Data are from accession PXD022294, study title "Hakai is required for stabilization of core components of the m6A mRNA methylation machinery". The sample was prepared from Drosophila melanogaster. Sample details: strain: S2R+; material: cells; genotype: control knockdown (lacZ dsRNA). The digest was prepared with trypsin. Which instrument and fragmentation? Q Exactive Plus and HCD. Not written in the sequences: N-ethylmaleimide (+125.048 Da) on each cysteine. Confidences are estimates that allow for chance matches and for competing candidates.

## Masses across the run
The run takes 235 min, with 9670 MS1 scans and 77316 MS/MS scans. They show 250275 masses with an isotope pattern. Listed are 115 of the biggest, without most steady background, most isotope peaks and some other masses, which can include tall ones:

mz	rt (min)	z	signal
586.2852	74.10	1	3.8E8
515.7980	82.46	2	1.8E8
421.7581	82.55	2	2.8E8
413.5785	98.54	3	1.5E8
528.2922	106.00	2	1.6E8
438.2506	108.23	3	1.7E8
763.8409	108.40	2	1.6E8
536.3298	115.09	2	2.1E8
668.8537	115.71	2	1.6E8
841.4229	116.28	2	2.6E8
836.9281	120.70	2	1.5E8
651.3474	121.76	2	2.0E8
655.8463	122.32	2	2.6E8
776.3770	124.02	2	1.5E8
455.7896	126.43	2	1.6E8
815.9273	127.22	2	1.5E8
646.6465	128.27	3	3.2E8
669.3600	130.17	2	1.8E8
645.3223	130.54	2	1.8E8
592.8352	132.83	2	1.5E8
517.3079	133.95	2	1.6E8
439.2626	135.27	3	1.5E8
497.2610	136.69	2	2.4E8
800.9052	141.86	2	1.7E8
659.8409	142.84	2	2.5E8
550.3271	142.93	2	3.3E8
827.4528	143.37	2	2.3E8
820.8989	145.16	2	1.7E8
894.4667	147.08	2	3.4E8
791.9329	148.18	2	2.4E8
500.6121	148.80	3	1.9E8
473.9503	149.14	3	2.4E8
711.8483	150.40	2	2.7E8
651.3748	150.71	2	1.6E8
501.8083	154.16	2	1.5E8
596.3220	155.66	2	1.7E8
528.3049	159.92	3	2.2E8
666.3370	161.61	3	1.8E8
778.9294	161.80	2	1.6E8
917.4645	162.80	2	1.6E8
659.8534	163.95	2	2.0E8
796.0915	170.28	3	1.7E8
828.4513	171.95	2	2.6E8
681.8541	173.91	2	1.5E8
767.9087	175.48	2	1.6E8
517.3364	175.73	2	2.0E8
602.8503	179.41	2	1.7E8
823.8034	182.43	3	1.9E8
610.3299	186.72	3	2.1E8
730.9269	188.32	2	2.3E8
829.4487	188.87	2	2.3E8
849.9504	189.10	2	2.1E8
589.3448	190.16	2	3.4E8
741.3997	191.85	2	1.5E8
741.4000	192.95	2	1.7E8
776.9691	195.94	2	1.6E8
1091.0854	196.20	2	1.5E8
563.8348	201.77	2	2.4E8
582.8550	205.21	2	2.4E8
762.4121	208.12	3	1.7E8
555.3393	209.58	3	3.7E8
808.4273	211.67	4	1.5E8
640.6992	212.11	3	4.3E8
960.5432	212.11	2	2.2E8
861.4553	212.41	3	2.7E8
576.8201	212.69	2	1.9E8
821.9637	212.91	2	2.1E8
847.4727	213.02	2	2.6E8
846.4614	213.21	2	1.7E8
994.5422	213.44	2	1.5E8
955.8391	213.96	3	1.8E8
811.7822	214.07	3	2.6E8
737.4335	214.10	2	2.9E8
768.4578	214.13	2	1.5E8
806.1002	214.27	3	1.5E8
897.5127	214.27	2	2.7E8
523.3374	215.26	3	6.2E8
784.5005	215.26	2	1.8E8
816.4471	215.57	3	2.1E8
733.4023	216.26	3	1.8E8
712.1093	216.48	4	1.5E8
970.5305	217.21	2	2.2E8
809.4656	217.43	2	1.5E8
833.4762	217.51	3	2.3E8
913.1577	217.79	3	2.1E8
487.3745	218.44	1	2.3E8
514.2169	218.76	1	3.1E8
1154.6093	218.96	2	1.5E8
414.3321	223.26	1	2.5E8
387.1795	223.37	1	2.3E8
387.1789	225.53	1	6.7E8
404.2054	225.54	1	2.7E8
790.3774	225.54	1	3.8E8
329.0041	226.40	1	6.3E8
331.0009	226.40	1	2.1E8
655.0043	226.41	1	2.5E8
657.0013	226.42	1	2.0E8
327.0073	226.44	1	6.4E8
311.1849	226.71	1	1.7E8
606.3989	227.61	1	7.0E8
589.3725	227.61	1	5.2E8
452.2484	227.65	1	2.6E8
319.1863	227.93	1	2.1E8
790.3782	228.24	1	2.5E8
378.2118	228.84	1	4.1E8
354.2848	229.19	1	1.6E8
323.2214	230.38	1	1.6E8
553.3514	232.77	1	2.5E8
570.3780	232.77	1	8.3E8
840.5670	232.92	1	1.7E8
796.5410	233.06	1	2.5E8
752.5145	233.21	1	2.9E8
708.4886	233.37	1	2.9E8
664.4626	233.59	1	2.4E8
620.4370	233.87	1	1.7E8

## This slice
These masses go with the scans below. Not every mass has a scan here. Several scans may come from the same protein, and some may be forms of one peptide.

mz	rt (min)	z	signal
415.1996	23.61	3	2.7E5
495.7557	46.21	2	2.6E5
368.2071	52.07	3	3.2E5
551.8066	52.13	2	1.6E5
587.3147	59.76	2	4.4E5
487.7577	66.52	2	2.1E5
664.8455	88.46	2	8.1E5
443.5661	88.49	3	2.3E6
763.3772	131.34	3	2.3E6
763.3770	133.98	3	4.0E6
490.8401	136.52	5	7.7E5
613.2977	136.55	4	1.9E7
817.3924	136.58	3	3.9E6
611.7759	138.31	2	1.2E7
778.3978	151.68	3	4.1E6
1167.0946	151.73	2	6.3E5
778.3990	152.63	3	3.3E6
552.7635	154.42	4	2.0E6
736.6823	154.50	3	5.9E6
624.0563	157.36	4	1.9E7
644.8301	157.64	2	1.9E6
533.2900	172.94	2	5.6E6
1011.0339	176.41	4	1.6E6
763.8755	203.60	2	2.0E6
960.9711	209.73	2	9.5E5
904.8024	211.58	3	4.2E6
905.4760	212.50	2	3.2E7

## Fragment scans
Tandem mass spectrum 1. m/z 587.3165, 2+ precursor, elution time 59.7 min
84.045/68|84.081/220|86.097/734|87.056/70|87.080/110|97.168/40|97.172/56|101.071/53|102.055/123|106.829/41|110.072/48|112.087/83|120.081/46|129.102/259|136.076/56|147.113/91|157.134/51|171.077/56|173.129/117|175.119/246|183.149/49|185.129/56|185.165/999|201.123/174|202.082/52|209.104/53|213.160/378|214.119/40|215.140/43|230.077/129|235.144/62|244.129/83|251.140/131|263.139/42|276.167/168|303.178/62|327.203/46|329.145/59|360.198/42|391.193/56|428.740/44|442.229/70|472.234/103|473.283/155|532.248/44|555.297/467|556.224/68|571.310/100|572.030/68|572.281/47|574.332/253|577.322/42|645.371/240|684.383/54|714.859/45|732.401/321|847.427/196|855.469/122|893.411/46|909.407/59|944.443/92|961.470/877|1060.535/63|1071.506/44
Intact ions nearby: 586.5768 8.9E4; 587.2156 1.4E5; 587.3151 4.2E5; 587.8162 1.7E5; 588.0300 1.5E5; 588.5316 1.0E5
Peptide: LVNDSATGLQR
How sure: secure, 99%
Close rivals: none in contention
Source protein: Activated Cdc42 kinase Ack (Ack, Q9VZI2)
Fragment annotation: 175.119 -> y1 +R; 303.178 -> y2 +Q; 473.283 -> y4 +GL; 574.332 -> y5 +T; 645.371 -> y6 +A; 732.401 -> y7 +S; 847.427 -> y8 +D; 961.470 -> y9 +N; 1060.535 -> y10 +V; 213.160 -> b2 +LV; 327.203 -> b3 +N; 442.229 -> b4 +D; 944.443 -> y9-NH3; 472.234 -> y9-H2O++; 185.165 -> a2; 202.082 -> int ND-CO; 214.119 -> int VN; 230.077 -> int ND; 329.145 -> int VND; 84.045 -> Q-NH3 immonium; 86.097 -> L/I immonium; 87.056 -> N immonium; 101.071 -> Q immonium; 112.087 -> R-NH3 immonium

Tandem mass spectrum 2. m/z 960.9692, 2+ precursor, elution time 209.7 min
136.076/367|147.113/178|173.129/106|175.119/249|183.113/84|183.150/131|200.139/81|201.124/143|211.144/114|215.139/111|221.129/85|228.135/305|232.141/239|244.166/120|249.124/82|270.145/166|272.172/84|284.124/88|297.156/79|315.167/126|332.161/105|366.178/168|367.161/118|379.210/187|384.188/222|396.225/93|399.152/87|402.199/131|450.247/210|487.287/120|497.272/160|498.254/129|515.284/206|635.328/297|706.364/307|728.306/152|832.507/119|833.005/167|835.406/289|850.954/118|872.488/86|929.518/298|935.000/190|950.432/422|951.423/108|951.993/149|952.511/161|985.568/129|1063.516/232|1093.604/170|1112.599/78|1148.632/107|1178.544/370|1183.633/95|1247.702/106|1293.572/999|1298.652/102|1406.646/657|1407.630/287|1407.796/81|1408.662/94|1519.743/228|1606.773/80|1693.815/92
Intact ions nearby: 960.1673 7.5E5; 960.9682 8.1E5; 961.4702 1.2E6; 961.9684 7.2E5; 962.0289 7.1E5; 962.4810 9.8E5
Peptide: LNSSLIDDLDEAGQAFGR
How sure: secure, 99%
Close rivals: none in contention
Source protein: Uncharacterized protein, isoform A (Dmel\CG1647, Q9VAT1)
Fragment annotation: 175.119 -> y1 +R; 232.141 -> y2 +G; 379.210 -> y3 +F; 450.247 -> y4 +A; 635.328 -> y6 +GQ; 706.364 -> y7 +A; 835.406 -> y8 +E; 950.432 -> y9 +D; 1063.516 -> y10 +L; 1178.544 -> y11 +D; 1293.572 -> y12 +D; 1406.646 -> y13 +I; 1519.743 -> y14 +L; 1606.773 -> y15 +S; 1693.815 -> y16 +S; 228.135 -> b2 +LN; 315.167 -> b3 +S; 402.199 -> b4 +S; 515.284 -> b5 +L; 297.156 -> b3-H2O; 384.188 -> b4-H2O; 497.272 -> b5-H2O; 498.254 -> b5-NH3; 200.139 -> a2; 487.287 -> a5; 173.129 -> int SL-CO; 183.113 -> int SL-H2O; 201.124 -> int SL

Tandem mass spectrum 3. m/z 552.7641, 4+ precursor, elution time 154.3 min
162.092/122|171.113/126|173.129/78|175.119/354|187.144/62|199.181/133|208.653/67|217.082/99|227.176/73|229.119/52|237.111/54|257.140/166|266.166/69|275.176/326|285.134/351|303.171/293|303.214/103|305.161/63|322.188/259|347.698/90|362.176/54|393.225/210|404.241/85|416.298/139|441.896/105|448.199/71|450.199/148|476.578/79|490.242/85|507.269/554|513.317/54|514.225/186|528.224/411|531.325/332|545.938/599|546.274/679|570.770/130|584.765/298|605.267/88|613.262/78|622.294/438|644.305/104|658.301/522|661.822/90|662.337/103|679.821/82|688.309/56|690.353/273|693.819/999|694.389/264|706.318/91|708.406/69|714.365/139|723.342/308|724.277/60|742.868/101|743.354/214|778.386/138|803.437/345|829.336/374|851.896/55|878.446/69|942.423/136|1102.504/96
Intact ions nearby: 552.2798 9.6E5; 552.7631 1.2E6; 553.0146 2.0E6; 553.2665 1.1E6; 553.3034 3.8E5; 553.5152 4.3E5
Peptide: HFYEM(+15.99)PPHIFAVTDNAFR
How sure: secure, 99%
Close rivals: none in contention
Source protein: Unconventional myosin IC (Myo61F, Q23979)
Fragment annotation: 175.119 -> y1 +R; 322.188 -> y2 +F; 393.225 -> y3 +A; 507.269 -> y4 +N; 622.294 -> y5 +D; 723.342 -> y6 +T; 362.176 -> y6++; 285.134 -> b2 +HF; 448.199 -> b3 +Y; 724.277 -> b5 +EM(+15.99); 528.224 -> b8++ +PPH; 584.765 -> b9++ +I; 658.301 -> b10++ +F; 693.819 -> b11++ +A; 743.354 -> b12++ +V; 305.161 -> y2-NH3; 490.242 -> y4-NH3; 605.267 -> y5-NH3; 706.318 -> y6-NH3; 257.140 -> a2; 171.113 -> int AV; 217.082 -> int TD

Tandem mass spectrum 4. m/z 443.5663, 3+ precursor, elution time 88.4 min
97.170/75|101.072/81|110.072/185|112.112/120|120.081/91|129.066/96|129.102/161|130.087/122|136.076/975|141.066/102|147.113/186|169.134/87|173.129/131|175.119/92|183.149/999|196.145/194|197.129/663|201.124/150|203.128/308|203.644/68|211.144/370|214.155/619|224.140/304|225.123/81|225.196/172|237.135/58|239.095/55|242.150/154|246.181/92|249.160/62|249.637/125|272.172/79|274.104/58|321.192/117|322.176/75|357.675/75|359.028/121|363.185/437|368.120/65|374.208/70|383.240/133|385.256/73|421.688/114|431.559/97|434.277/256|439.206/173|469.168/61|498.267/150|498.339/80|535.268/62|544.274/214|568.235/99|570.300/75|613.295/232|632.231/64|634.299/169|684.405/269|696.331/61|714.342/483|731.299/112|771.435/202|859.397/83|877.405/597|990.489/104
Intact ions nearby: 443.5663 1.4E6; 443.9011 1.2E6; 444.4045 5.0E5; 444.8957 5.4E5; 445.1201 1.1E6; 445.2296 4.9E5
Peptide: QLPIYTDDHVK
How sure: secure, 99%
Close rivals: none in contention
Source protein: Unconventional myosin IC (Myo61F, Q23979)
Fragment annotation: 147.113 -> y1 +K; 246.181 -> y2 +V; 383.240 -> y3 +H; 498.267 -> y4 +D; 249.637 -> y4++; 613.295 -> y5 +D; 714.342 -> y6 +T; 357.675 -> y6++; 877.405 -> y7 +Y; 439.206 -> y7++; 990.489 -> y8 +I; 544.274 -> y9++ +P; 363.185 -> y9+++; 242.150 -> b2 +QL; 129.102 -> y1-H2O; 130.087 -> y1-NH3; 696.331 -> y6-H2O; 859.397 -> y7-H2O; 535.268 -> y9-H2O++; 224.140 -> b2-H2O; 225.123 -> b2-NH3; 321.192 -> b3-H2O; 322.176 -> b3-NH3; 434.277 -> b4-H2O; 101.072 -> a1; 214.155 -> a2; 183.149 -> int LP-CO; 211.144 -> int LP; 237.135 -> int HV; 368.120 -> int DDH; 374.208 -> int PIY; 469.168 -> int TDDH; 110.072 -> H immonium; 136.076 -> Y immonium
Further peaks fit a co-eluting peptide: LSGEIIPR, 2+, precursor 442.76. Ions: 175.119 -> y1; 201.124 -> b2; 272.172 -> y2; 385.256 -> y3; 498.339 -> y4; 684.405 -> y6; 771.435 -> y7

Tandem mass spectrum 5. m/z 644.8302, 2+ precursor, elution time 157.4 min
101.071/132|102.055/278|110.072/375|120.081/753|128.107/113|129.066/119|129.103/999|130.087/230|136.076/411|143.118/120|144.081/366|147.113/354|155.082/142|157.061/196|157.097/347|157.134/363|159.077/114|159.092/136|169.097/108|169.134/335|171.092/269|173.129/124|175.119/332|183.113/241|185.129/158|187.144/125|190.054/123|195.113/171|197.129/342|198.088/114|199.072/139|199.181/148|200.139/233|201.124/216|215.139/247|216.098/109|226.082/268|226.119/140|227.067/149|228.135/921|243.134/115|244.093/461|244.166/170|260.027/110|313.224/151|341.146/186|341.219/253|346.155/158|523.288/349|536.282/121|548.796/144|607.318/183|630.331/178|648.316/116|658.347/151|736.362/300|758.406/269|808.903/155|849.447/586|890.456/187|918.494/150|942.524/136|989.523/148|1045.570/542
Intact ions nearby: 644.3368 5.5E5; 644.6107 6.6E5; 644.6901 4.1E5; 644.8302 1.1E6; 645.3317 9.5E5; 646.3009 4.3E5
Peptide: (+42.01)-SNPVLEAFGNAK
How sure: favoured, 80%
Close rivals: other [outside chance, 20%]
Source protein: Unconventional myosin IC (Myo61F, Q23979), if the peptide is right
Fragment annotation: 147.113 -> y1 +K; 536.282 -> y5; 607.318 -> y6 +A; 736.362 -> y7 +E; 849.447 -> y8 +L; 1045.570 -> y10 +PV; 523.288 -> y10++; 244.093 -> b2 +(+42.01)-SN; 341.146 -> b3 +P; 129.103 -> y1-H2O; 130.087 -> y1-NH3; 200.139 -> y2-H2O; 201.124 -> y2-NH3; 226.082 -> b2-H2O; 227.067 -> b2-NH3; 102.055 -> a1; 216.098 -> a2; 120.081 -> F immonium

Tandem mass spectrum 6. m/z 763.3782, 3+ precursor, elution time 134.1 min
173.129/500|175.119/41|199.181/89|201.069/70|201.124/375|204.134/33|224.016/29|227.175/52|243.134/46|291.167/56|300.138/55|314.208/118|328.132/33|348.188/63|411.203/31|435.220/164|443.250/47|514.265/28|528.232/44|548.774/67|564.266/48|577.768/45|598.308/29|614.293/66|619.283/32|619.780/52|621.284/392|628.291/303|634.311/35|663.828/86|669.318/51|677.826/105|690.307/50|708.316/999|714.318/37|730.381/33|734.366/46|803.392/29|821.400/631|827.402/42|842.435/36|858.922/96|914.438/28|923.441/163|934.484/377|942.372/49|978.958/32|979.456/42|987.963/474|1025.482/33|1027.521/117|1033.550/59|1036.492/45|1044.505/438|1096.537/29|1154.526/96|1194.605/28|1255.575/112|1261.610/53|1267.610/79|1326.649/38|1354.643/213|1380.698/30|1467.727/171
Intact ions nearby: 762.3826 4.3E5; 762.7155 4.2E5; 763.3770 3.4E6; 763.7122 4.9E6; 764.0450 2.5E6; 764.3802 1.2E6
Peptide: SLIEENRGQCVLISGESGSGK
How sure: secure, 99%
Close rivals: none in contention
Source protein: Unconventional myosin IC (Myo61F, Q23979)
Fragment annotation: 204.134 -> y2 +GK; 291.167 -> y3 +S; 348.188 -> y4 +G; 435.220 -> y5 +S; 564.266 -> y6 +E; 621.284 -> y7 +G; 708.316 -> y8 +S; 821.400 -> y9 +I; 411.203 -> y9++; 934.484 -> y10 +L; 1033.550 -> y11 +V; 1261.610 -> y12 +C; 858.922 -> y16++; 923.441 -> y17++ +E; 987.963 -> y18++ +E; 1044.505 -> y19++ +I; 201.124 -> b2 +SL; 314.208 -> b3 +I; 443.250 -> b4 +E; 842.435 -> b7 +ENR; 1027.521 -> b9 +GQ; 514.265 -> b9++; 1255.575 -> b10 +C; 628.291 -> b10++; 1354.643 -> b11 +V; 677.826 -> b11++; 1467.727 -> b12 +L; 734.366 -> b12++; 690.307 -> y8-H2O; 803.392 -> y9-H2O; 914.438 -> y17-H2O++; 978.958 -> y18-H2O++; 979.456 -> y18-NH3++; 619.283 -> b10-H2O++; 619.780 -> b10-NH3++; 173.129 -> a2; 1326.649 -> a11; 199.181 -> int LI-CO; 227.175 -> int LI; 243.134 -> int IE; 300.138 -> int CV-CO; 328.132 -> int CV

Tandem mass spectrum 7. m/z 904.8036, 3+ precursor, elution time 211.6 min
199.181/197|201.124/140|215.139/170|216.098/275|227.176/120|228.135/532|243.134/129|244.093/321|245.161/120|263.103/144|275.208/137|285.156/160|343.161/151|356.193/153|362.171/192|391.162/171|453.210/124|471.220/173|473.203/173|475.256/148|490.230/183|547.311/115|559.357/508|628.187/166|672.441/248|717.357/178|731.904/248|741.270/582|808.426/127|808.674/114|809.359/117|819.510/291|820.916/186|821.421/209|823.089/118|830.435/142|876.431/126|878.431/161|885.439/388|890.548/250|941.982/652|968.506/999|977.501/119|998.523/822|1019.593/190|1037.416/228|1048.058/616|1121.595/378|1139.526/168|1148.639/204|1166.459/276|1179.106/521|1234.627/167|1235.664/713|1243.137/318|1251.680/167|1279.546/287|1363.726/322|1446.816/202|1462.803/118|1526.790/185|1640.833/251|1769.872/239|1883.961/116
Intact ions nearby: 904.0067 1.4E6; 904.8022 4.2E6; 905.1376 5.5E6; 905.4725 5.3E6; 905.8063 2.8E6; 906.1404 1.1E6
Peptide: AGVQDFVLLENYQSEEAFIGNLKK
How sure: secure, 99%
Close rivals: none in contention
Source protein: Unconventional myosin IC (Myo61F, Q23979)
Fragment annotation: 275.208 -> y2 +KK; 559.357 -> y5 +GNL; 672.441 -> y6 +I; 819.510 -> y7 +F; 890.548 -> y8 +A; 1019.593 -> y9 +E; 1148.639 -> y10 +E; 1235.664 -> y11 +S; 1363.726 -> y12 +Q; 1526.790 -> y13 +Y; 1640.833 -> y14 +N; 820.916 -> y14++; 1769.872 -> y15 +E; 885.439 -> y15++; 941.982 -> y16++ +L; 998.523 -> y17++ +L; 1048.058 -> y18++ +V; 1121.595 -> y19++ +F; 1179.106 -> y20++ +D; 1243.137 -> y21++ +Q; 228.135 -> b3 +AGV; 356.193 -> b4 +Q; 471.220 -> b5 +D; 717.357 -> b7 +FV; 830.435 -> b8 +L; 876.431 -> y15-H2O++; 1234.627 -> y21-NH3++; 453.210 -> b5-H2O; 199.181 -> int LL-CO; 215.139 -> int LE-CO; 216.098 -> int QS; 227.176 -> int LL; 243.134 -> int LE; 244.093 -> int QD; 263.103 -> int DF; 285.156 -> int GVQ; 343.161 -> int VQD; 362.171 -> int DFV; 391.162 -> int QDF; 475.256 -> int DFVL; 490.230 -> int VQDF; 821.421 -> y14++ M+1

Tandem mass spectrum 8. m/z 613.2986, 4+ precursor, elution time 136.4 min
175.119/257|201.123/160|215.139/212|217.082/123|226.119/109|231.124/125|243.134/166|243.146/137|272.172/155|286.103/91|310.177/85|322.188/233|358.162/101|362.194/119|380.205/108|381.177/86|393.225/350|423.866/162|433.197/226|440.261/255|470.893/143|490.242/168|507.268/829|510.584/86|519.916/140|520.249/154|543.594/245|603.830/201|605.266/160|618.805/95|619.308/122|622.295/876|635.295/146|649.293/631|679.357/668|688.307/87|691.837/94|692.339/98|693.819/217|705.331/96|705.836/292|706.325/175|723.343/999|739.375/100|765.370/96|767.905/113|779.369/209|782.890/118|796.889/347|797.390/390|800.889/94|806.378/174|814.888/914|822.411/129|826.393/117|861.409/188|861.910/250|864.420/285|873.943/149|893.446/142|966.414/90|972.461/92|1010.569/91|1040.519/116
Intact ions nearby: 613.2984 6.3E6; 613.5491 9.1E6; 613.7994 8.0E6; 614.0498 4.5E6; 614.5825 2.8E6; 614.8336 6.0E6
Relative to scan 3, this peptide measures about 242.14 Da heavier. The peaks in common include scan 3's y1, y2, y3, y4, y5 and y6. Moved by the same mass, divided by the ion's charge: that scan's b5 to 966.414 (b7 here), b8++ to 649.293 (b10++ here), b9++ to 705.836 (b11++ here), b10++ to 779.369 (b12++ here), b11++ to 814.888 (b13++ here).
Peptide: NKHFYEM(+15.99)PPHIFAVTDNAFR
How sure: secure, 99%
Close rivals: none in contention
Source protein: Unconventional myosin IC (Myo61F, Q23979)
Fragment annotation: 175.119 -> y1 +R; 322.188 -> y2 +F; 393.225 -> y3 +A; 507.268 -> y4 +N; 622.295 -> y5 +D; 723.343 -> y6 +T; 822.411 -> y7 +V; 893.446 -> y8 +A; 1040.519 -> y9 +F; 243.146 -> b2 +NK; 380.205 -> b3 +H; 966.414 -> b7; 649.293 -> b10++ +PPH; 433.197 -> b10+++; 705.836 -> b11++ +I; 470.893 -> b11+++; 779.369 -> b12++ +F; 519.916 -> b12+++; 814.888 -> b13++ +A; 543.594 -> b13+++; 864.420 -> b14++ +V; 972.461 -> b16++ +TD; 490.242 -> y4-NH3; 605.266 -> y5-NH3; 705.331 -> y6-H2O; 226.119 -> b2-NH3; 362.194 -> b3-H2O; 806.378 -> b13-NH3++; 201.123 -> int VT; 217.082 -> int TD; 520.249 -> b12+++ M+1

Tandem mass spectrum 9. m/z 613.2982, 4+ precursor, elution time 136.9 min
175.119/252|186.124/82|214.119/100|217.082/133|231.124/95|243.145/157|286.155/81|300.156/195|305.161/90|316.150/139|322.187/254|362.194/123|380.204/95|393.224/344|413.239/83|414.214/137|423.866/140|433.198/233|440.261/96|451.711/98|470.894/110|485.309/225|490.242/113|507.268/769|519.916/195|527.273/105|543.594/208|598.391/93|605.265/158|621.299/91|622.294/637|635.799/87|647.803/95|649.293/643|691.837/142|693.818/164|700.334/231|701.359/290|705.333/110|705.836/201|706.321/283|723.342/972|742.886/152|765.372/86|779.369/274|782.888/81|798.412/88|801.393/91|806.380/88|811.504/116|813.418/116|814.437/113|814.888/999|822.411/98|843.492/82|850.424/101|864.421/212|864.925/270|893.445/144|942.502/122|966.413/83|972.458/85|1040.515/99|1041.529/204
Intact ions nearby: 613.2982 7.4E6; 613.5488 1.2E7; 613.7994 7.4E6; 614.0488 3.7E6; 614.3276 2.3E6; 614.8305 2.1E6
The same precursor as scan 8 and at about the same time. Shared peaks include scan 8's y2, y3, y4, y5, y6, y7, y8 and y9.
Peptide: NKHFYEM(+15.99)PPHIFAVTDNAFR
How sure: secure, 99%
Close rivals: none in contention
Source protein: Unconventional myosin IC (Myo61F, Q23979)
Fragment annotation: 175.119 -> y1 +R; 322.187 -> y2 +F; 393.224 -> y3 +A; 507.268 -> y4 +N; 622.294 -> y5 +D; 723.342 -> y6 +T; 822.411 -> y7 +V; 893.445 -> y8 +A; 1040.515 -> y9 +F; 742.886 -> y13++; 243.145 -> b2 +NK; 380.204 -> b3 +H; 527.273 -> b4 +F; 966.413 -> b7 +YEM(+15.99); 649.293 -> b10++ +PPH; 433.198 -> b10+++; 705.836 -> b11++ +I; 470.894 -> b11+++; 779.369 -> b12++ +F; 519.916 -> b12+++; 814.888 -> b13++ +A; 543.594 -> b13+++; 864.421 -> b14++ +V; 972.458 -> b16++ +TD; 305.161 -> y2-NH3; 490.242 -> y4-NH3; 605.265 -> y5-NH3; 705.333 -> y6-H2O; 706.321 -> y6-NH3; 362.194 -> b3-H2O; 806.380 -> b13-NH3++; 217.082 -> int TD; 316.150 -> int VTD; 864.925 -> b14++ M+1

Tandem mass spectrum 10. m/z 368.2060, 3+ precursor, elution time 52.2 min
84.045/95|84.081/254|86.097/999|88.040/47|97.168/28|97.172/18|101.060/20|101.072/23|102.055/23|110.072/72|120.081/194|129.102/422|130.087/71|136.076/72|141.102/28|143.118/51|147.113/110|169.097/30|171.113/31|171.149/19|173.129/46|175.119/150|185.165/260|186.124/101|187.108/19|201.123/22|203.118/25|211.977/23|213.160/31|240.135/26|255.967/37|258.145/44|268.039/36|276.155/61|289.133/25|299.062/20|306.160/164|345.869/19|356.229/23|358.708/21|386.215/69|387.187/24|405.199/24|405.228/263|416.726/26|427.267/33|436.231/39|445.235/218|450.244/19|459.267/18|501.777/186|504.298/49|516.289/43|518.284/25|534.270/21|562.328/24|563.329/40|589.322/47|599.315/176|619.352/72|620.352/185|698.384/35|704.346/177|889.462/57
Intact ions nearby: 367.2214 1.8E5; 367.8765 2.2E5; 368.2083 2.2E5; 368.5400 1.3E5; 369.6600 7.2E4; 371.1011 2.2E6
Peptide: KVGAAGDVVMR
How sure: secure, 98%
Close rivals: none in contention
Source protein: Activated Cdc42 kinase Ack (Ack, Q9VZI2)
Fragment annotation: 175.119 -> y1 +R; 306.160 -> y2 +M; 405.228 -> y3 +V; 203.118 -> y3++; 504.298 -> y4 +V; 356.229 -> b4; 427.267 -> b5 +A; 599.315 -> b7 +GD; 698.384 -> b8 +V; 289.133 -> y2-NH3; 84.081 -> K-NH3 immonium; 88.040 -> D immonium

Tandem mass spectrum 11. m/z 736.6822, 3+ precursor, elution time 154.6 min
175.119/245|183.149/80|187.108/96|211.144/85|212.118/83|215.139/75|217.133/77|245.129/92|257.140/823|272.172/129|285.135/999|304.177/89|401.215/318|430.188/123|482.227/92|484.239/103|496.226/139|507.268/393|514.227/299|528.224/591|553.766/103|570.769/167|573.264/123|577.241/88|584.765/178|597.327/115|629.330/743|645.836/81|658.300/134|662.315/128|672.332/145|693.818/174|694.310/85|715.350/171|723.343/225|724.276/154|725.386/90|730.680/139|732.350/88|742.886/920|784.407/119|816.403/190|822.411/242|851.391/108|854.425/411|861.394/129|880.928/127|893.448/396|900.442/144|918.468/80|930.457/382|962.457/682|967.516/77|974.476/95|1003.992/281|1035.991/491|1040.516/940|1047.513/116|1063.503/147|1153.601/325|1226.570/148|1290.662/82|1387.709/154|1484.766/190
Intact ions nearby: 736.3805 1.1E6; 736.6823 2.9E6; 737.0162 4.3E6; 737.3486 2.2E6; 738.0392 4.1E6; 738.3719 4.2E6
The same neutral mass as scan 3, at another charge and at about the same time. Shared peaks include that scan's b5, b8++, b9++, b10++, b11++, y1, y4 and y6.
Peptide: HFYEM(+15.99)PPHIFAVTDNAFR
How sure: secure, 99%
Close rivals: none in contention
Source protein: Unconventional myosin IC (Myo61F, Q23979)
Fragment annotation: 175.119 -> y1 +R; 507.268 -> y4 +NAF; 723.343 -> y6 +TD; 822.411 -> y7 +V; 893.448 -> y8 +A; 1040.516 -> y9 +F; 1153.601 -> y10 +I; 1290.662 -> y11 +H; 645.836 -> y11++; 1387.709 -> y12 +P; 1484.766 -> y13 +P; 742.886 -> y13++; 816.403 -> y14++ +M(+15.99); 880.928 -> y15++ +E; 962.457 -> y16++ +Y; 1035.991 -> y17++ +F; 285.135 -> b2 +HF; 577.241 -> b4 +YE; 724.276 -> b5 +M(+15.99); 528.224 -> b8++ +PPH; 584.765 -> b9++ +I; 658.300 -> b10++ +F; 693.818 -> b11++ +A; 851.391 -> b14++ +VTD; 304.177 -> y2-H2O; 784.407 -> y14-CH4SO++; 930.457 -> y16-CH4SO++; 1003.992 -> y17-CH4SO++; 430.188 -> b3-H2O; 257.140 -> a2; 715.350 -> precursor-CH4SO+++; 730.680 -> precursor-H2O+++

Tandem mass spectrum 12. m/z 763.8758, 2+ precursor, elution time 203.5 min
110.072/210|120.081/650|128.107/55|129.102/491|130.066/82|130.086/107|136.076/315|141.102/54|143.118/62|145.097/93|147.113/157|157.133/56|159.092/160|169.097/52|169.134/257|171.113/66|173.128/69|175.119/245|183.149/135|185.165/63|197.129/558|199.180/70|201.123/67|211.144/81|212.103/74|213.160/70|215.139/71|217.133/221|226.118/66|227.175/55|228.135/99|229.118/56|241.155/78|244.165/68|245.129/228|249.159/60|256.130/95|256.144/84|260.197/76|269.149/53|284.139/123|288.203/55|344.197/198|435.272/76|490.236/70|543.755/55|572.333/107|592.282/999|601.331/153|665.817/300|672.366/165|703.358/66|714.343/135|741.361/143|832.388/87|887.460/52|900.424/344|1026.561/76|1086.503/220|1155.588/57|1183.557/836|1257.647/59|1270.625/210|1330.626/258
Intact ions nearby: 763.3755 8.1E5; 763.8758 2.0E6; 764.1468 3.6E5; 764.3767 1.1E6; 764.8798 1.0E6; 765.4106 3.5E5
Peptide: VPFPWCAPESLR
How sure: secure, 99%
Close rivals: none in contention
Source protein: Activated Cdc42 kinase Ack (Ack, Q9VZI2)
Fragment annotation: 175.119 -> y1 +R; 288.203 -> y2 +L; 601.331 -> y5 +PES; 672.366 -> y6 +A; 900.424 -> y7 +C; 1086.503 -> y8 +W; 543.755 -> y8++; 1183.557 -> y9 +P; 592.282 -> y9++; 1330.626 -> y10 +F; 665.817 -> y10++; 714.343 -> y11++ +P; 197.129 -> b2 +VP; 344.197 -> b3 +F; 169.134 -> a2; 141.102 -> int AP-CO; 169.097 -> int AP; 173.128 -> int SL-CO; 201.123 -> int SL; 217.133 -> int PF-CO; 245.129 -> int PF; 256.144 -> int PW-CO; 284.139 -> int PW; 120.081 -> F immonium; 159.092 -> W immonium

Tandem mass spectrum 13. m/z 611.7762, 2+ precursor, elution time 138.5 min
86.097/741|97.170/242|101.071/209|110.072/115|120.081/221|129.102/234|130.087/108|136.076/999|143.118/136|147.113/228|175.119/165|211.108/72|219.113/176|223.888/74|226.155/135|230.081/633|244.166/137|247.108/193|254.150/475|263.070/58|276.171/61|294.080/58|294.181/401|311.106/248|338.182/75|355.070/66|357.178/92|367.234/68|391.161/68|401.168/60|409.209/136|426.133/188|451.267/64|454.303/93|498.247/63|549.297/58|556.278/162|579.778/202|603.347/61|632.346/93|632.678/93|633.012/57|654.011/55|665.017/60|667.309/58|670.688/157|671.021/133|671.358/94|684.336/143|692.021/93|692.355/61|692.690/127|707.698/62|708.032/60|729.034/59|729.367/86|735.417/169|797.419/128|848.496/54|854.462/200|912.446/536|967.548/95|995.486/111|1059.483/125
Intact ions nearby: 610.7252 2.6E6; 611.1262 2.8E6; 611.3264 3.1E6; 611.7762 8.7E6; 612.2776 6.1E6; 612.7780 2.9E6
Peptide: YM(+15.99)DIQFDFK
How sure: secure, 99%
Close rivals: none in contention
Source protein: Unconventional myosin IC (Myo61F, Q23979)
Fragment annotation: 147.113 -> y1 +K; 294.181 -> y2 +F; 409.209 -> y3 +D; 556.278 -> y4 +F; 684.336 -> y5 +Q; 797.419 -> y6 +I; 912.446 -> y7 +D; 1059.483 -> y8 +M(+15.99); 311.106 -> b2 +YM(+15.99); 426.133 -> b3 +D; 129.102 -> y1-H2O; 130.087 -> y1-NH3; 276.171 -> y2-H2O; 667.309 -> y5-NH3; 995.486 -> y8-CH4SO; 247.108 -> b2-CH4SO; 579.778 -> precursor-CH4SO++; 263.070 -> int M(+15.99)D; 357.178 -> int DIQ; 391.161 -> int QFD; 86.097 -> L/I immonium; 101.071 -> Q immonium; 120.081 -> F immonium; 136.076 -> Y immonium

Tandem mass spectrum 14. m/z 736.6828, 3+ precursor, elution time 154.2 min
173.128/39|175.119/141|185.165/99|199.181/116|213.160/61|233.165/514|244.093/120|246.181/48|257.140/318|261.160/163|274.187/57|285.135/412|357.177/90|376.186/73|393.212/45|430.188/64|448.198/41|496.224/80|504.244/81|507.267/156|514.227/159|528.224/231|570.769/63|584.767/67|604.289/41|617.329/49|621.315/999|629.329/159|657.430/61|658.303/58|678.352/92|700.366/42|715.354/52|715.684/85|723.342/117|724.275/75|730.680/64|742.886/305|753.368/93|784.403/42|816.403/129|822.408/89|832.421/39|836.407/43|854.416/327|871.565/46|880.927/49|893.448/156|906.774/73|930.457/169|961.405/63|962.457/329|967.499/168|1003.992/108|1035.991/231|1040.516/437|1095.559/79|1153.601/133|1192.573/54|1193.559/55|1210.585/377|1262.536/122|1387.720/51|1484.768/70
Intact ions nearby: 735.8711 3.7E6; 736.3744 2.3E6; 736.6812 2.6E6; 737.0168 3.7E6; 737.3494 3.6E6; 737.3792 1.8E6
Same neutral mass as scan 3, in a different charge state and at about the same time. Shared peaks include scan 3's b3, b5, b8++, b9++, b10++, y1, y4 and y6.
Peptide: HFYEM(+15.99)PPHIFAVTDNAFR
How sure: secure, 99%
Close rivals: none in contention
Source protein: Unconventional myosin IC (Myo61F, Q23979)
Fragment annotation: 175.119 -> y1 +R; 507.267 -> y4 +NAF; 723.342 -> y6 +TD; 822.408 -> y7 +V; 893.448 -> y8 +A; 1040.516 -> y9 +F; 1153.601 -> y10 +I; 1387.720 -> y12 +PH; 1484.768 -> y13 +P; 742.886 -> y13++; 816.403 -> y14++ +M(+15.99); 880.927 -> y15++ +E; 962.457 -> y16++ +Y; 1035.991 -> y17++ +F; 285.135 -> b2 +HF; 448.198 -> b3 +Y; 724.275 -> b5 +EM(+15.99); 528.224 -> b8++ +PPH; 584.767 -> b9++ +I; 658.303 -> b10++ +F; 604.289 -> y5-H2O; 784.403 -> y14-CH4SO++; 930.457 -> y16-CH4SO++; 1003.992 -> y17-CH4SO++; 430.188 -> b3-H2O; 257.140 -> a2; 715.354 -> precursor-CH4SO+++; 730.680 -> precursor-H2O+++; 233.165 -> int IF-CO; 261.160 -> int IF; 715.684 -> precursor-CH4SO+++ M+1

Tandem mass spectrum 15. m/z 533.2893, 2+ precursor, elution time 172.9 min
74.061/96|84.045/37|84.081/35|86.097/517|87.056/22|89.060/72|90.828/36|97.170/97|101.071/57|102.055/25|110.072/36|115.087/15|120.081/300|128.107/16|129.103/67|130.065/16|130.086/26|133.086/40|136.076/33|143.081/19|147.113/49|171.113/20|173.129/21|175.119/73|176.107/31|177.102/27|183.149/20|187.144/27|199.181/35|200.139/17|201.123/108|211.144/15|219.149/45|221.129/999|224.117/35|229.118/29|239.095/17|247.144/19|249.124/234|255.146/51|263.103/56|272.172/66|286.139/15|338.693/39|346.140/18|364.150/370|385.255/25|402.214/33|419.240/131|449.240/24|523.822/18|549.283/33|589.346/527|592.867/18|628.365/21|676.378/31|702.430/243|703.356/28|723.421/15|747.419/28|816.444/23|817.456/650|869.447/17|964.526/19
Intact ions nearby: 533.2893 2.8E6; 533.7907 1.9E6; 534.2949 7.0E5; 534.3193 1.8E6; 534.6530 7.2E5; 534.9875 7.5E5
Peptide: TFDIGIFPR
How sure: secure, 99%
Close rivals: none in contention
Source protein: Activated Cdc42 kinase Ack (Ack, Q9VZI2)
Fragment annotation: 175.119 -> y1 +R; 272.172 -> y2 +P; 419.240 -> y3 +F; 589.346 -> y5 +GI; 702.430 -> y6 +I; 817.456 -> y7 +D; 964.526 -> y8 +F; 249.124 -> b2 +TF; 364.150 -> b3 +D; 255.146 -> y2-NH3; 402.214 -> y3-NH3; 346.140 -> b3-H2O; 74.061 -> a1; 221.129 -> a2; 171.113 -> int IG; 201.123 -> int DI-CO; 229.118 -> int DI; 263.103 -> int FD; 286.139 -> int DIG; 86.097 -> L/I immonium; 120.081 -> F immonium

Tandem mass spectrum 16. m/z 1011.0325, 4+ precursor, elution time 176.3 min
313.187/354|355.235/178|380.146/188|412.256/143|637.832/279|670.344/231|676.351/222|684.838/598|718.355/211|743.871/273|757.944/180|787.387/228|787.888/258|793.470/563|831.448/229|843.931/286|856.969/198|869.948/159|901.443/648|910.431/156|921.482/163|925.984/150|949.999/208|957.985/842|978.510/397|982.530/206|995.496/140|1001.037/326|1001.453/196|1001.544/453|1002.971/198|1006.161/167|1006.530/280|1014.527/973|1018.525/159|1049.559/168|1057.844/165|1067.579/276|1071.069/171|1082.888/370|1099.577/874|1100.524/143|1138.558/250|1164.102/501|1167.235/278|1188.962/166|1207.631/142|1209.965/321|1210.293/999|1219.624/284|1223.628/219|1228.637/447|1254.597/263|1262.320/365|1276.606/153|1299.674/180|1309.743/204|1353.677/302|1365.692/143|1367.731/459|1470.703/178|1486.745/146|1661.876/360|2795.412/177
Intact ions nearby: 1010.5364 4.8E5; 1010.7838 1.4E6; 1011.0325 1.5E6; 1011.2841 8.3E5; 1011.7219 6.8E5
Peptide: GVVVGPQRPPPPQFQQEGILIDISPDM(+15.99)RPIAEAGTGGAK as its M+2 isotope
How sure: probable, 90%
Close rivals: none in contention
Source protein: Activated Cdc42 kinase Ack (Ack, Q9VZI2)
Fragment annotation: 637.832 -> y13++; 1486.745 -> y15 +PD; 743.871 -> y15++; 787.387 -> y16++ +S; 843.931 -> y17++ +I; 901.443 -> y18++ +D; 957.985 -> y19++ +I; 1014.527 -> y20++ +L; 1071.069 -> y21++ +I; 1099.577 -> y22++ +G; 1164.102 -> y23++ +E; 1365.692 -> y26++ +FQQ; 1082.888 -> y31+++; 1209.965 -> y34+++ +PQR; 355.235 -> b4; 412.256 -> b5 +G; 793.470 -> b8 +PQR; 1309.743 -> b13; 856.969 -> b16++ +FQQ; 921.482 -> b17++ +E; 949.999 -> b18++ +G; 925.984 -> y19-CH4SO++; 982.530 -> y20-CH4SO++; 1067.579 -> y22-CH4SO++; 1219.624 -> y24-NH3++; 787.888 -> y16++ M+1; 1210.293 -> y34+++ M+1

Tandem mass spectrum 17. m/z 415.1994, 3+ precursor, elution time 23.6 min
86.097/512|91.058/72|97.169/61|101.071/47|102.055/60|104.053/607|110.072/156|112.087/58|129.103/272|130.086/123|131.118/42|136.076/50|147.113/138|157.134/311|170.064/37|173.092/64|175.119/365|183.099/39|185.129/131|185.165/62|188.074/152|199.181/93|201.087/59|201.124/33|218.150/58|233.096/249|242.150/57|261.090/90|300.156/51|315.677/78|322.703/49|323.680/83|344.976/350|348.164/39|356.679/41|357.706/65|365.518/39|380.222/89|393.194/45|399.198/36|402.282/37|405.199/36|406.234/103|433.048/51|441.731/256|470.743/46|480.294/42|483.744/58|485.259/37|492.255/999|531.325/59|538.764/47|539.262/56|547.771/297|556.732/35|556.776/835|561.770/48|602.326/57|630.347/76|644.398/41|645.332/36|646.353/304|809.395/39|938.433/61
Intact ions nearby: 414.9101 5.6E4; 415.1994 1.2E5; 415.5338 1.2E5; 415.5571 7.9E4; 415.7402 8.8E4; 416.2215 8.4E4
Peptide: METGLHERDR
How sure: favoured, 75%
Close rivals: other [outside chance, 25%]
Source protein: Unconventional myosin IC (Myo61F, Q23979), if the peptide is right
Fragment annotation: 175.119 -> y1 +R; 356.679 -> y5++; 441.731 -> y7++ +GL; 492.255 -> y8++ +T; 556.776 -> y9++ +E; 261.090 -> b2 +ME; 348.164 -> y5-NH3++; 483.744 -> y8-NH3++; 547.771 -> y9-H2O++; 233.096 -> a2; 86.097 -> L/I immonium; 102.055 -> E immonium; 104.053 -> M immonium; 110.072 -> H immonium; 112.087 -> R-NH3 immonium

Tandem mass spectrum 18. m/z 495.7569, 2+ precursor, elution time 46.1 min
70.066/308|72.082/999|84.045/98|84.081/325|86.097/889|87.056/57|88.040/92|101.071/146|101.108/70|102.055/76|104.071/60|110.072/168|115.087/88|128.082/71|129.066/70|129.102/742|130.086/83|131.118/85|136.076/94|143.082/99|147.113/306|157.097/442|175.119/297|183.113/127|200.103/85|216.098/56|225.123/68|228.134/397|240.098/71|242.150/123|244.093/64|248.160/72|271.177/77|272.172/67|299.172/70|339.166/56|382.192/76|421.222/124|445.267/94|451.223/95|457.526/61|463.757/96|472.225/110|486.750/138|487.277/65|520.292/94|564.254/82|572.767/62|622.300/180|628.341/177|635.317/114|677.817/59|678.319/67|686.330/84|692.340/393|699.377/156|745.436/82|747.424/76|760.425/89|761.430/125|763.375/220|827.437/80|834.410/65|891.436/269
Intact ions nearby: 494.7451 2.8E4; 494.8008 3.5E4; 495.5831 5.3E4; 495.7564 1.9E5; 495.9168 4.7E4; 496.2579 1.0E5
Peptide: VGAAGDVVM(+15.99)R
How sure: secure, 99%
Close rivals: none in contention
Source protein: Activated Cdc42 kinase Ack (Ack, Q9VZI2)
Fragment annotation: 175.119 -> y1 +R; 421.222 -> y3 +VM(+15.99); 520.292 -> y4 +V; 635.317 -> y5 +D; 692.340 -> y6 +G; 763.375 -> y7 +A; 382.192 -> y7++; 834.410 -> y8 +A; 891.436 -> y9 +G; 157.097 -> b2 +VG; 228.134 -> b3 +A; 299.172 -> b4 +A; 628.341 -> y6-CH4SO; 699.377 -> y7-CH4SO; 827.437 -> y9-CH4SO; 129.102 -> a2; 271.177 -> a4; 463.757 -> precursor-CH4SO++; 486.750 -> precursor-H2O++; 101.071 -> int GA-CO; 115.087 -> int AA-CO; 129.066 -> int GA; 143.082 -> int AA; 200.103 -> int GAA; 244.093 -> int AGD; 72.082 -> V immonium; 88.040 -> D immonium

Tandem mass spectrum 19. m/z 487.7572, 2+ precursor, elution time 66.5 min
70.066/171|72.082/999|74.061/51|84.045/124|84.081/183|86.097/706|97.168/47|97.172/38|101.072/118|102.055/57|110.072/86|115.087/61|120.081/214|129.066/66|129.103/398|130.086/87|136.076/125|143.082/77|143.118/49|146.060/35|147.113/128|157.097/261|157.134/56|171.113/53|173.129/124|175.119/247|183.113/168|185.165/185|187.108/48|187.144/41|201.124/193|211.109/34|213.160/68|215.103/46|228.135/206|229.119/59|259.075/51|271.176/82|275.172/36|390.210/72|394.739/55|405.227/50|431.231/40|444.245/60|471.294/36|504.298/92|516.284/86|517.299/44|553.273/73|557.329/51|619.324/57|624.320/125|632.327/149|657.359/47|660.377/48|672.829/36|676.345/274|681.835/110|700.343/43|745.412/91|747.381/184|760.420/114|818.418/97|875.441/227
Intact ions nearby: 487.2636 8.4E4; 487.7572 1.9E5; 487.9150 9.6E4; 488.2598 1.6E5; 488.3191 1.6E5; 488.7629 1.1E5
Relative to scan 18, this peptide measures about 16.00 Da lighter. The peaks in common include that scan's b2, b3 and y1. Shifted by that mass: scan 18's y3 to 405.227, y4 to 504.298, y5 to 619.324, y6 to 676.345, y7 to 747.381.
Peptide: VGAAGDVVMR
How sure: secure, 99%
Close rivals: none in contention
Source protein: Activated Cdc42 kinase Ack (Ack, Q9VZI2)
Fragment annotation: 175.119 -> y1 +R; 405.227 -> y3 +VM; 504.298 -> y4 +V; 619.324 -> y5 +D; 676.345 -> y6 +G; 747.381 -> y7 +A; 818.418 -> y8 +A; 875.441 -> y9 +G; 157.097 -> b2 +VG; 228.135 -> b3 +A; 129.103 -> a2; 72.082 -> V immonium

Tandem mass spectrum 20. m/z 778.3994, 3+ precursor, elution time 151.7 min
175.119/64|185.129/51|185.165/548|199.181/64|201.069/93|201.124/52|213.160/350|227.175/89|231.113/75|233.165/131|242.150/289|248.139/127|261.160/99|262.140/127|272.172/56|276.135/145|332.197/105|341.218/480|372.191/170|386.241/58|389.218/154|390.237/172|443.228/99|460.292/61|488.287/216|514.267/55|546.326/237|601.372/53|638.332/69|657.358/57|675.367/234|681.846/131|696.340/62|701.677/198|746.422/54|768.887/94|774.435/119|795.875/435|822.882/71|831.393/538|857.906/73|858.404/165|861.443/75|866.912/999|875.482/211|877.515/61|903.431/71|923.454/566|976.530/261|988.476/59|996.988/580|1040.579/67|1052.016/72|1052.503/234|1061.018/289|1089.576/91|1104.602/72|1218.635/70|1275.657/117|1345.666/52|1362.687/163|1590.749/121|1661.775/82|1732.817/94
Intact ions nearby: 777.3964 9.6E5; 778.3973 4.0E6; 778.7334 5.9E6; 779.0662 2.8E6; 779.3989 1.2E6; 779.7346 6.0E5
Peptide: VLQFIAACSGNQTTVEGVKDK
How sure: secure, 99%
Close rivals: none in contention
Source protein: Unconventional myosin IC (Myo61F, Q23979)
Fragment annotation: 262.140 -> y2 +DK; 390.237 -> y3 +K; 546.326 -> y5 +GV; 675.367 -> y6 +E; 774.435 -> y7 +V; 875.482 -> y8 +T; 976.530 -> y9 +T; 1218.635 -> y11 +NQ; 1275.657 -> y12 +G; 638.332 -> y12++; 1362.687 -> y13 +S; 681.846 -> y13++; 1590.749 -> y14 +C; 795.875 -> y14++; 1661.775 -> y15 +A; 831.393 -> y15++; 1732.817 -> y16 +A; 866.912 -> y16++; 923.454 -> y17++ +I; 996.988 -> y18++ +F; 1061.018 -> y19++ +Q; 213.160 -> b2 +VL; 341.218 -> b3 +Q; 488.287 -> b4 +F; 601.372 -> b5 +I; 657.358 -> y6-H2O; 1345.666 -> y13-NH3; 822.882 -> y15-NH3++; 857.906 -> y16-H2O++; 858.404 -> y16-NH3++; 988.476 -> y18-NH3++; 1052.016 -> y19-H2O++; 1052.503 -> y19-NH3++; 185.165 -> a2; 460.292 -> a4; 185.129 -> int IA; 201.124 -> int TV; 233.165 -> int FI-CO; 242.150 -> int LQ; 248.139 -> int QF-CO; 261.160 -> int FI; 276.135 -> int QF; 332.197 -> int FIA; 389.218 -> int LQF

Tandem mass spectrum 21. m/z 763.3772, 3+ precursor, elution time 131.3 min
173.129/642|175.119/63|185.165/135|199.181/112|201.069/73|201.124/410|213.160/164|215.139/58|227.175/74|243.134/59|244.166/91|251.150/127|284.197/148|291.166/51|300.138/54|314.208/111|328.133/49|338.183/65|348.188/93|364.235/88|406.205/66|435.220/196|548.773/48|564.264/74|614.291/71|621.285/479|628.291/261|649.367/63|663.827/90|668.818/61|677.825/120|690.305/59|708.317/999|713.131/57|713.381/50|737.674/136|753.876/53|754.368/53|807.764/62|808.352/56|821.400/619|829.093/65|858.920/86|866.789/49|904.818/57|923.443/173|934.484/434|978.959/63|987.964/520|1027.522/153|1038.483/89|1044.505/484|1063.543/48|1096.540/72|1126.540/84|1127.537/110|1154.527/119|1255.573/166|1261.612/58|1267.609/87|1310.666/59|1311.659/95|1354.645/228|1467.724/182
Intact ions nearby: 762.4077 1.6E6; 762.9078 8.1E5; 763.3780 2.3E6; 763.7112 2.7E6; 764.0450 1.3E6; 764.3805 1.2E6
Same precursor as scan 6, but 3 min earlier. Shared peaks include that scan's y8, y9, y10, y12, y16++, y17++, y18++ and y19++.
Peptide: SLIEENRGQCVLISGESGSGK
How sure: secure, 99%
Close rivals: none in contention
Source protein: Unconventional myosin IC (Myo61F, Q23979)
Fragment annotation: 291.166 -> y3 +SGK; 348.188 -> y4 +G; 435.220 -> y5 +S; 564.264 -> y6 +E; 621.285 -> y7 +G; 708.317 -> y8 +S; 821.400 -> y9 +I; 934.484 -> y10 +L; 1261.612 -> y12 +CV; 858.920 -> y16++; 923.443 -> y17++ +E; 987.964 -> y18++ +E; 1044.505 -> y19++ +I; 201.124 -> b2 +SL; 314.208 -> b3 +I; 1027.522 -> b9; 1255.573 -> b10 +C; 628.291 -> b10++; 1354.645 -> b11 +V; 677.825 -> b11++; 1467.724 -> b12 +L; 690.305 -> y8-H2O; 978.959 -> y18-H2O++; 668.818 -> b11-H2O++; 173.129 -> a2; 185.165 -> int VL-CO; 199.181 -> int LI-CO; 213.160 -> int VL; 215.139 -> int IE-CO; 227.175 -> int LI; 243.134 -> int IE; 300.138 -> int CV-CO; 328.133 -> int CV

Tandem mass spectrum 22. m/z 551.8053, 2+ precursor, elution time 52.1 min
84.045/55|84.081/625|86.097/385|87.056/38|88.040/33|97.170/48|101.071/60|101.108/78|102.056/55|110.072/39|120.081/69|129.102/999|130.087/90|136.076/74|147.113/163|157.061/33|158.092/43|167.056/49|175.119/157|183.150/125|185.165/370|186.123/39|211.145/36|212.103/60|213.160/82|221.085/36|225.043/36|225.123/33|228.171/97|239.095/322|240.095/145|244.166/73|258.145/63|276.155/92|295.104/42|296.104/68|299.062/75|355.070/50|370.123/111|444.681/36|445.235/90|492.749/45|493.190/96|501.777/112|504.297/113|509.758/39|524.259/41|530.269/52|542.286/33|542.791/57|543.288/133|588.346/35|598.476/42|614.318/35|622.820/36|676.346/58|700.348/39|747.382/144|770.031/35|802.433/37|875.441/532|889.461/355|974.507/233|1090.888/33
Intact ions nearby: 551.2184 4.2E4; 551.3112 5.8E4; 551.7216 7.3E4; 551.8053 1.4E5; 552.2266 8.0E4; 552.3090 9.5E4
Compared with scan 19, the neutral mass is about 128.10 Da heavier. The peaks in common include that scan's y1, y4, y6, y7 and y9.
Peptide: KVGAAGDVVMR
How sure: secure, 99%
Close rivals: none in contention
Source protein: Activated Cdc42 kinase Ack (Ack, Q9VZI2)
Fragment annotation: 175.119 -> y1 +R; 504.297 -> y4 +VVM; 676.346 -> y6 +GD; 747.382 -> y7 +A; 875.441 -> y9 +GA; 974.507 -> y10 +V; 228.171 -> b2 +KV; 158.092 -> y1-NH3; 211.145 -> b2-NH3; 101.108 -> a1; 543.288 -> precursor-NH3++; 84.081 -> K-NH3 immonium; 88.040 -> D immonium

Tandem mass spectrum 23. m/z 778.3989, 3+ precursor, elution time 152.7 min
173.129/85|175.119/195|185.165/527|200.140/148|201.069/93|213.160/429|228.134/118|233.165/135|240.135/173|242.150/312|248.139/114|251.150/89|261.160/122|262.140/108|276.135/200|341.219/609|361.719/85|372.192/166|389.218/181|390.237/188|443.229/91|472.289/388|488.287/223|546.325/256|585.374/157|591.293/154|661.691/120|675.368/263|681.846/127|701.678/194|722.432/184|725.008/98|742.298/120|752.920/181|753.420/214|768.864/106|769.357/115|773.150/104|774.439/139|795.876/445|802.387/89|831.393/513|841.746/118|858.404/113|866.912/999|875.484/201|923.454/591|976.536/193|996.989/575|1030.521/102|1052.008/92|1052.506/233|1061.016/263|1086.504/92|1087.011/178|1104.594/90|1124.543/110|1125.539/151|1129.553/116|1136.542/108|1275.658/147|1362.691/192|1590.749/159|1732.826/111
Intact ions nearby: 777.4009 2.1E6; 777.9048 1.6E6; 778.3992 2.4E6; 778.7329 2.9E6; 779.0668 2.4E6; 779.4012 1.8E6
Same precursor as scan 20. Recurring here: scan 20's y14, y14++, y15++, y16, y16++, y17++, y18++ and y19++.
Peptide: VLQFIAACSGNQTTVEGVKDK
How sure: secure, 99%
Close rivals: none in contention
Source protein: Unconventional myosin IC (Myo61F, Q23979)
Fragment annotation: 262.140 -> y2 +DK; 390.237 -> y3 +K; 546.325 -> y5 +GV; 675.368 -> y6 +E; 774.439 -> y7 +V; 875.484 -> y8 +T; 976.536 -> y9 +T; 1104.594 -> y10 +Q; 1275.658 -> y12 +GN; 1362.691 -> y13 +S; 681.846 -> y13++; 1590.749 -> y14 +C; 795.876 -> y14++; 831.393 -> y15++ +A; 1732.826 -> y16 +A; 866.912 -> y16++; 923.454 -> y17++ +I; 996.989 -> y18++ +F; 1061.016 -> y19++ +Q; 213.160 -> b2 +VL; 341.219 -> b3 +Q; 488.287 -> b4 +F; 858.404 -> y16-NH3++; 1052.008 -> y19-H2O++; 1052.506 -> y19-NH3++; 185.165 -> a2; 233.165 -> int FI-CO; 242.150 -> int LQ; 248.139 -> int QF-CO; 261.160 -> int FI; 276.135 -> int QF; 389.218 -> int LQF
Further peaks fit a co-eluting peptide: GYRKEDFLDYGEKPVNSGDVLHLPTVR, 4+, precursor 776.90. Ions: 175.119 -> y1; 472.289 -> y4; 585.374 -> y5; 722.432 -> y6; 1124.543 -> b9

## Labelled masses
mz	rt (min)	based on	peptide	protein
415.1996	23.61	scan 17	METGLHERDR (uncertain)	Myo61F, if the peptide is right
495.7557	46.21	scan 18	VGAAGDVVM(+15.99)R	Ack
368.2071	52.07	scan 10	KVGAAGDVVMR	Ack
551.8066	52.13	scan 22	KVGAAGDVVMR	Ack
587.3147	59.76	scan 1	LVNDSATGLQR	Ack
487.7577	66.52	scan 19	VGAAGDVVMR	Ack
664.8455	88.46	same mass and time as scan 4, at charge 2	QLPIYTDDHVK	Myo61F
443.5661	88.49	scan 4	QLPIYTDDHVK	Myo61F
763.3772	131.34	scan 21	SLIEENRGQCVLISGESGSGK	Myo61F
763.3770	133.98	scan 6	SLIEENRGQCVLISGESGSGK	Myo61F
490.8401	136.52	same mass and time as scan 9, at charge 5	NKHFYEM(+15.99)PPHIFAVTDNAFR	Myo61F
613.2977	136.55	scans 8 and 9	NKHFYEM(+15.99)PPHIFAVTDNAFR	Myo61F
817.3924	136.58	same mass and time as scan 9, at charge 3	NKHFYEM(+15.99)PPHIFAVTDNAFR	Myo61F
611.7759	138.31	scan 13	YM(+15.99)DIQFDFK	Myo61F
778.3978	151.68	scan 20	VLQFIAACSGNQTTVEGVKDK	Myo61F
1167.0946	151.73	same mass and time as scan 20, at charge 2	VLQFIAACSGNQTTVEGVKDK	Myo61F
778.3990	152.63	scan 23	VLQFIAACSGNQTTVEGVKDK	Myo61F
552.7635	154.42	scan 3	HFYEM(+15.99)PPHIFAVTDNAFR	Myo61F
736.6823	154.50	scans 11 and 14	HFYEM(+15.99)PPHIFAVTDNAFR	Myo61F
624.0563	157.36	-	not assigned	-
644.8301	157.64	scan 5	(+42.01)-SNPVLEAFGNAK (uncertain)	Myo61F, if the peptide is right
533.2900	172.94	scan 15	TFDIGIFPR	Ack
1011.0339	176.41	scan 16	GVVVGPQRPPPPQFQQEGILIDISPDM(+15.99)RPIAEAGTGGAK as its M+2 isotope	Ack
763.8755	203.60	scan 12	VPFPWCAPESLR	Ack
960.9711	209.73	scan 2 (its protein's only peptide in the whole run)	LNSSLIDDLDEAGQAFGR	Uncharacterized protein, isoform A (Q9VAT1) (rests on one peptide)
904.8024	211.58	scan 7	AGVQDFVLLENYQSEEAFIGNLKK	Myo61F
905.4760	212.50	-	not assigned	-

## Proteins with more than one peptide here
- Scans 1, 10, 12, 15, 16, 18, 19 and 22: 6 peptides of Activated Cdc42 kinase Ack (Ack, Q9VZI2). These scans cover residues 290-301, 430-438, 445-455, 512-522 and 530-568 of its 1073 residues.
- Scans 3, 4, 6, 7, 8, 9, 11, 13, 14, 20, 21 and 23: 7 peptides of Unconventional myosin IC (Myo61F, Q23979). These scans cover residues 20-43, 66-76, 80-120, 127-147 and 175-183 of its 1035 residues. Scans 5 and 17 may belong here too.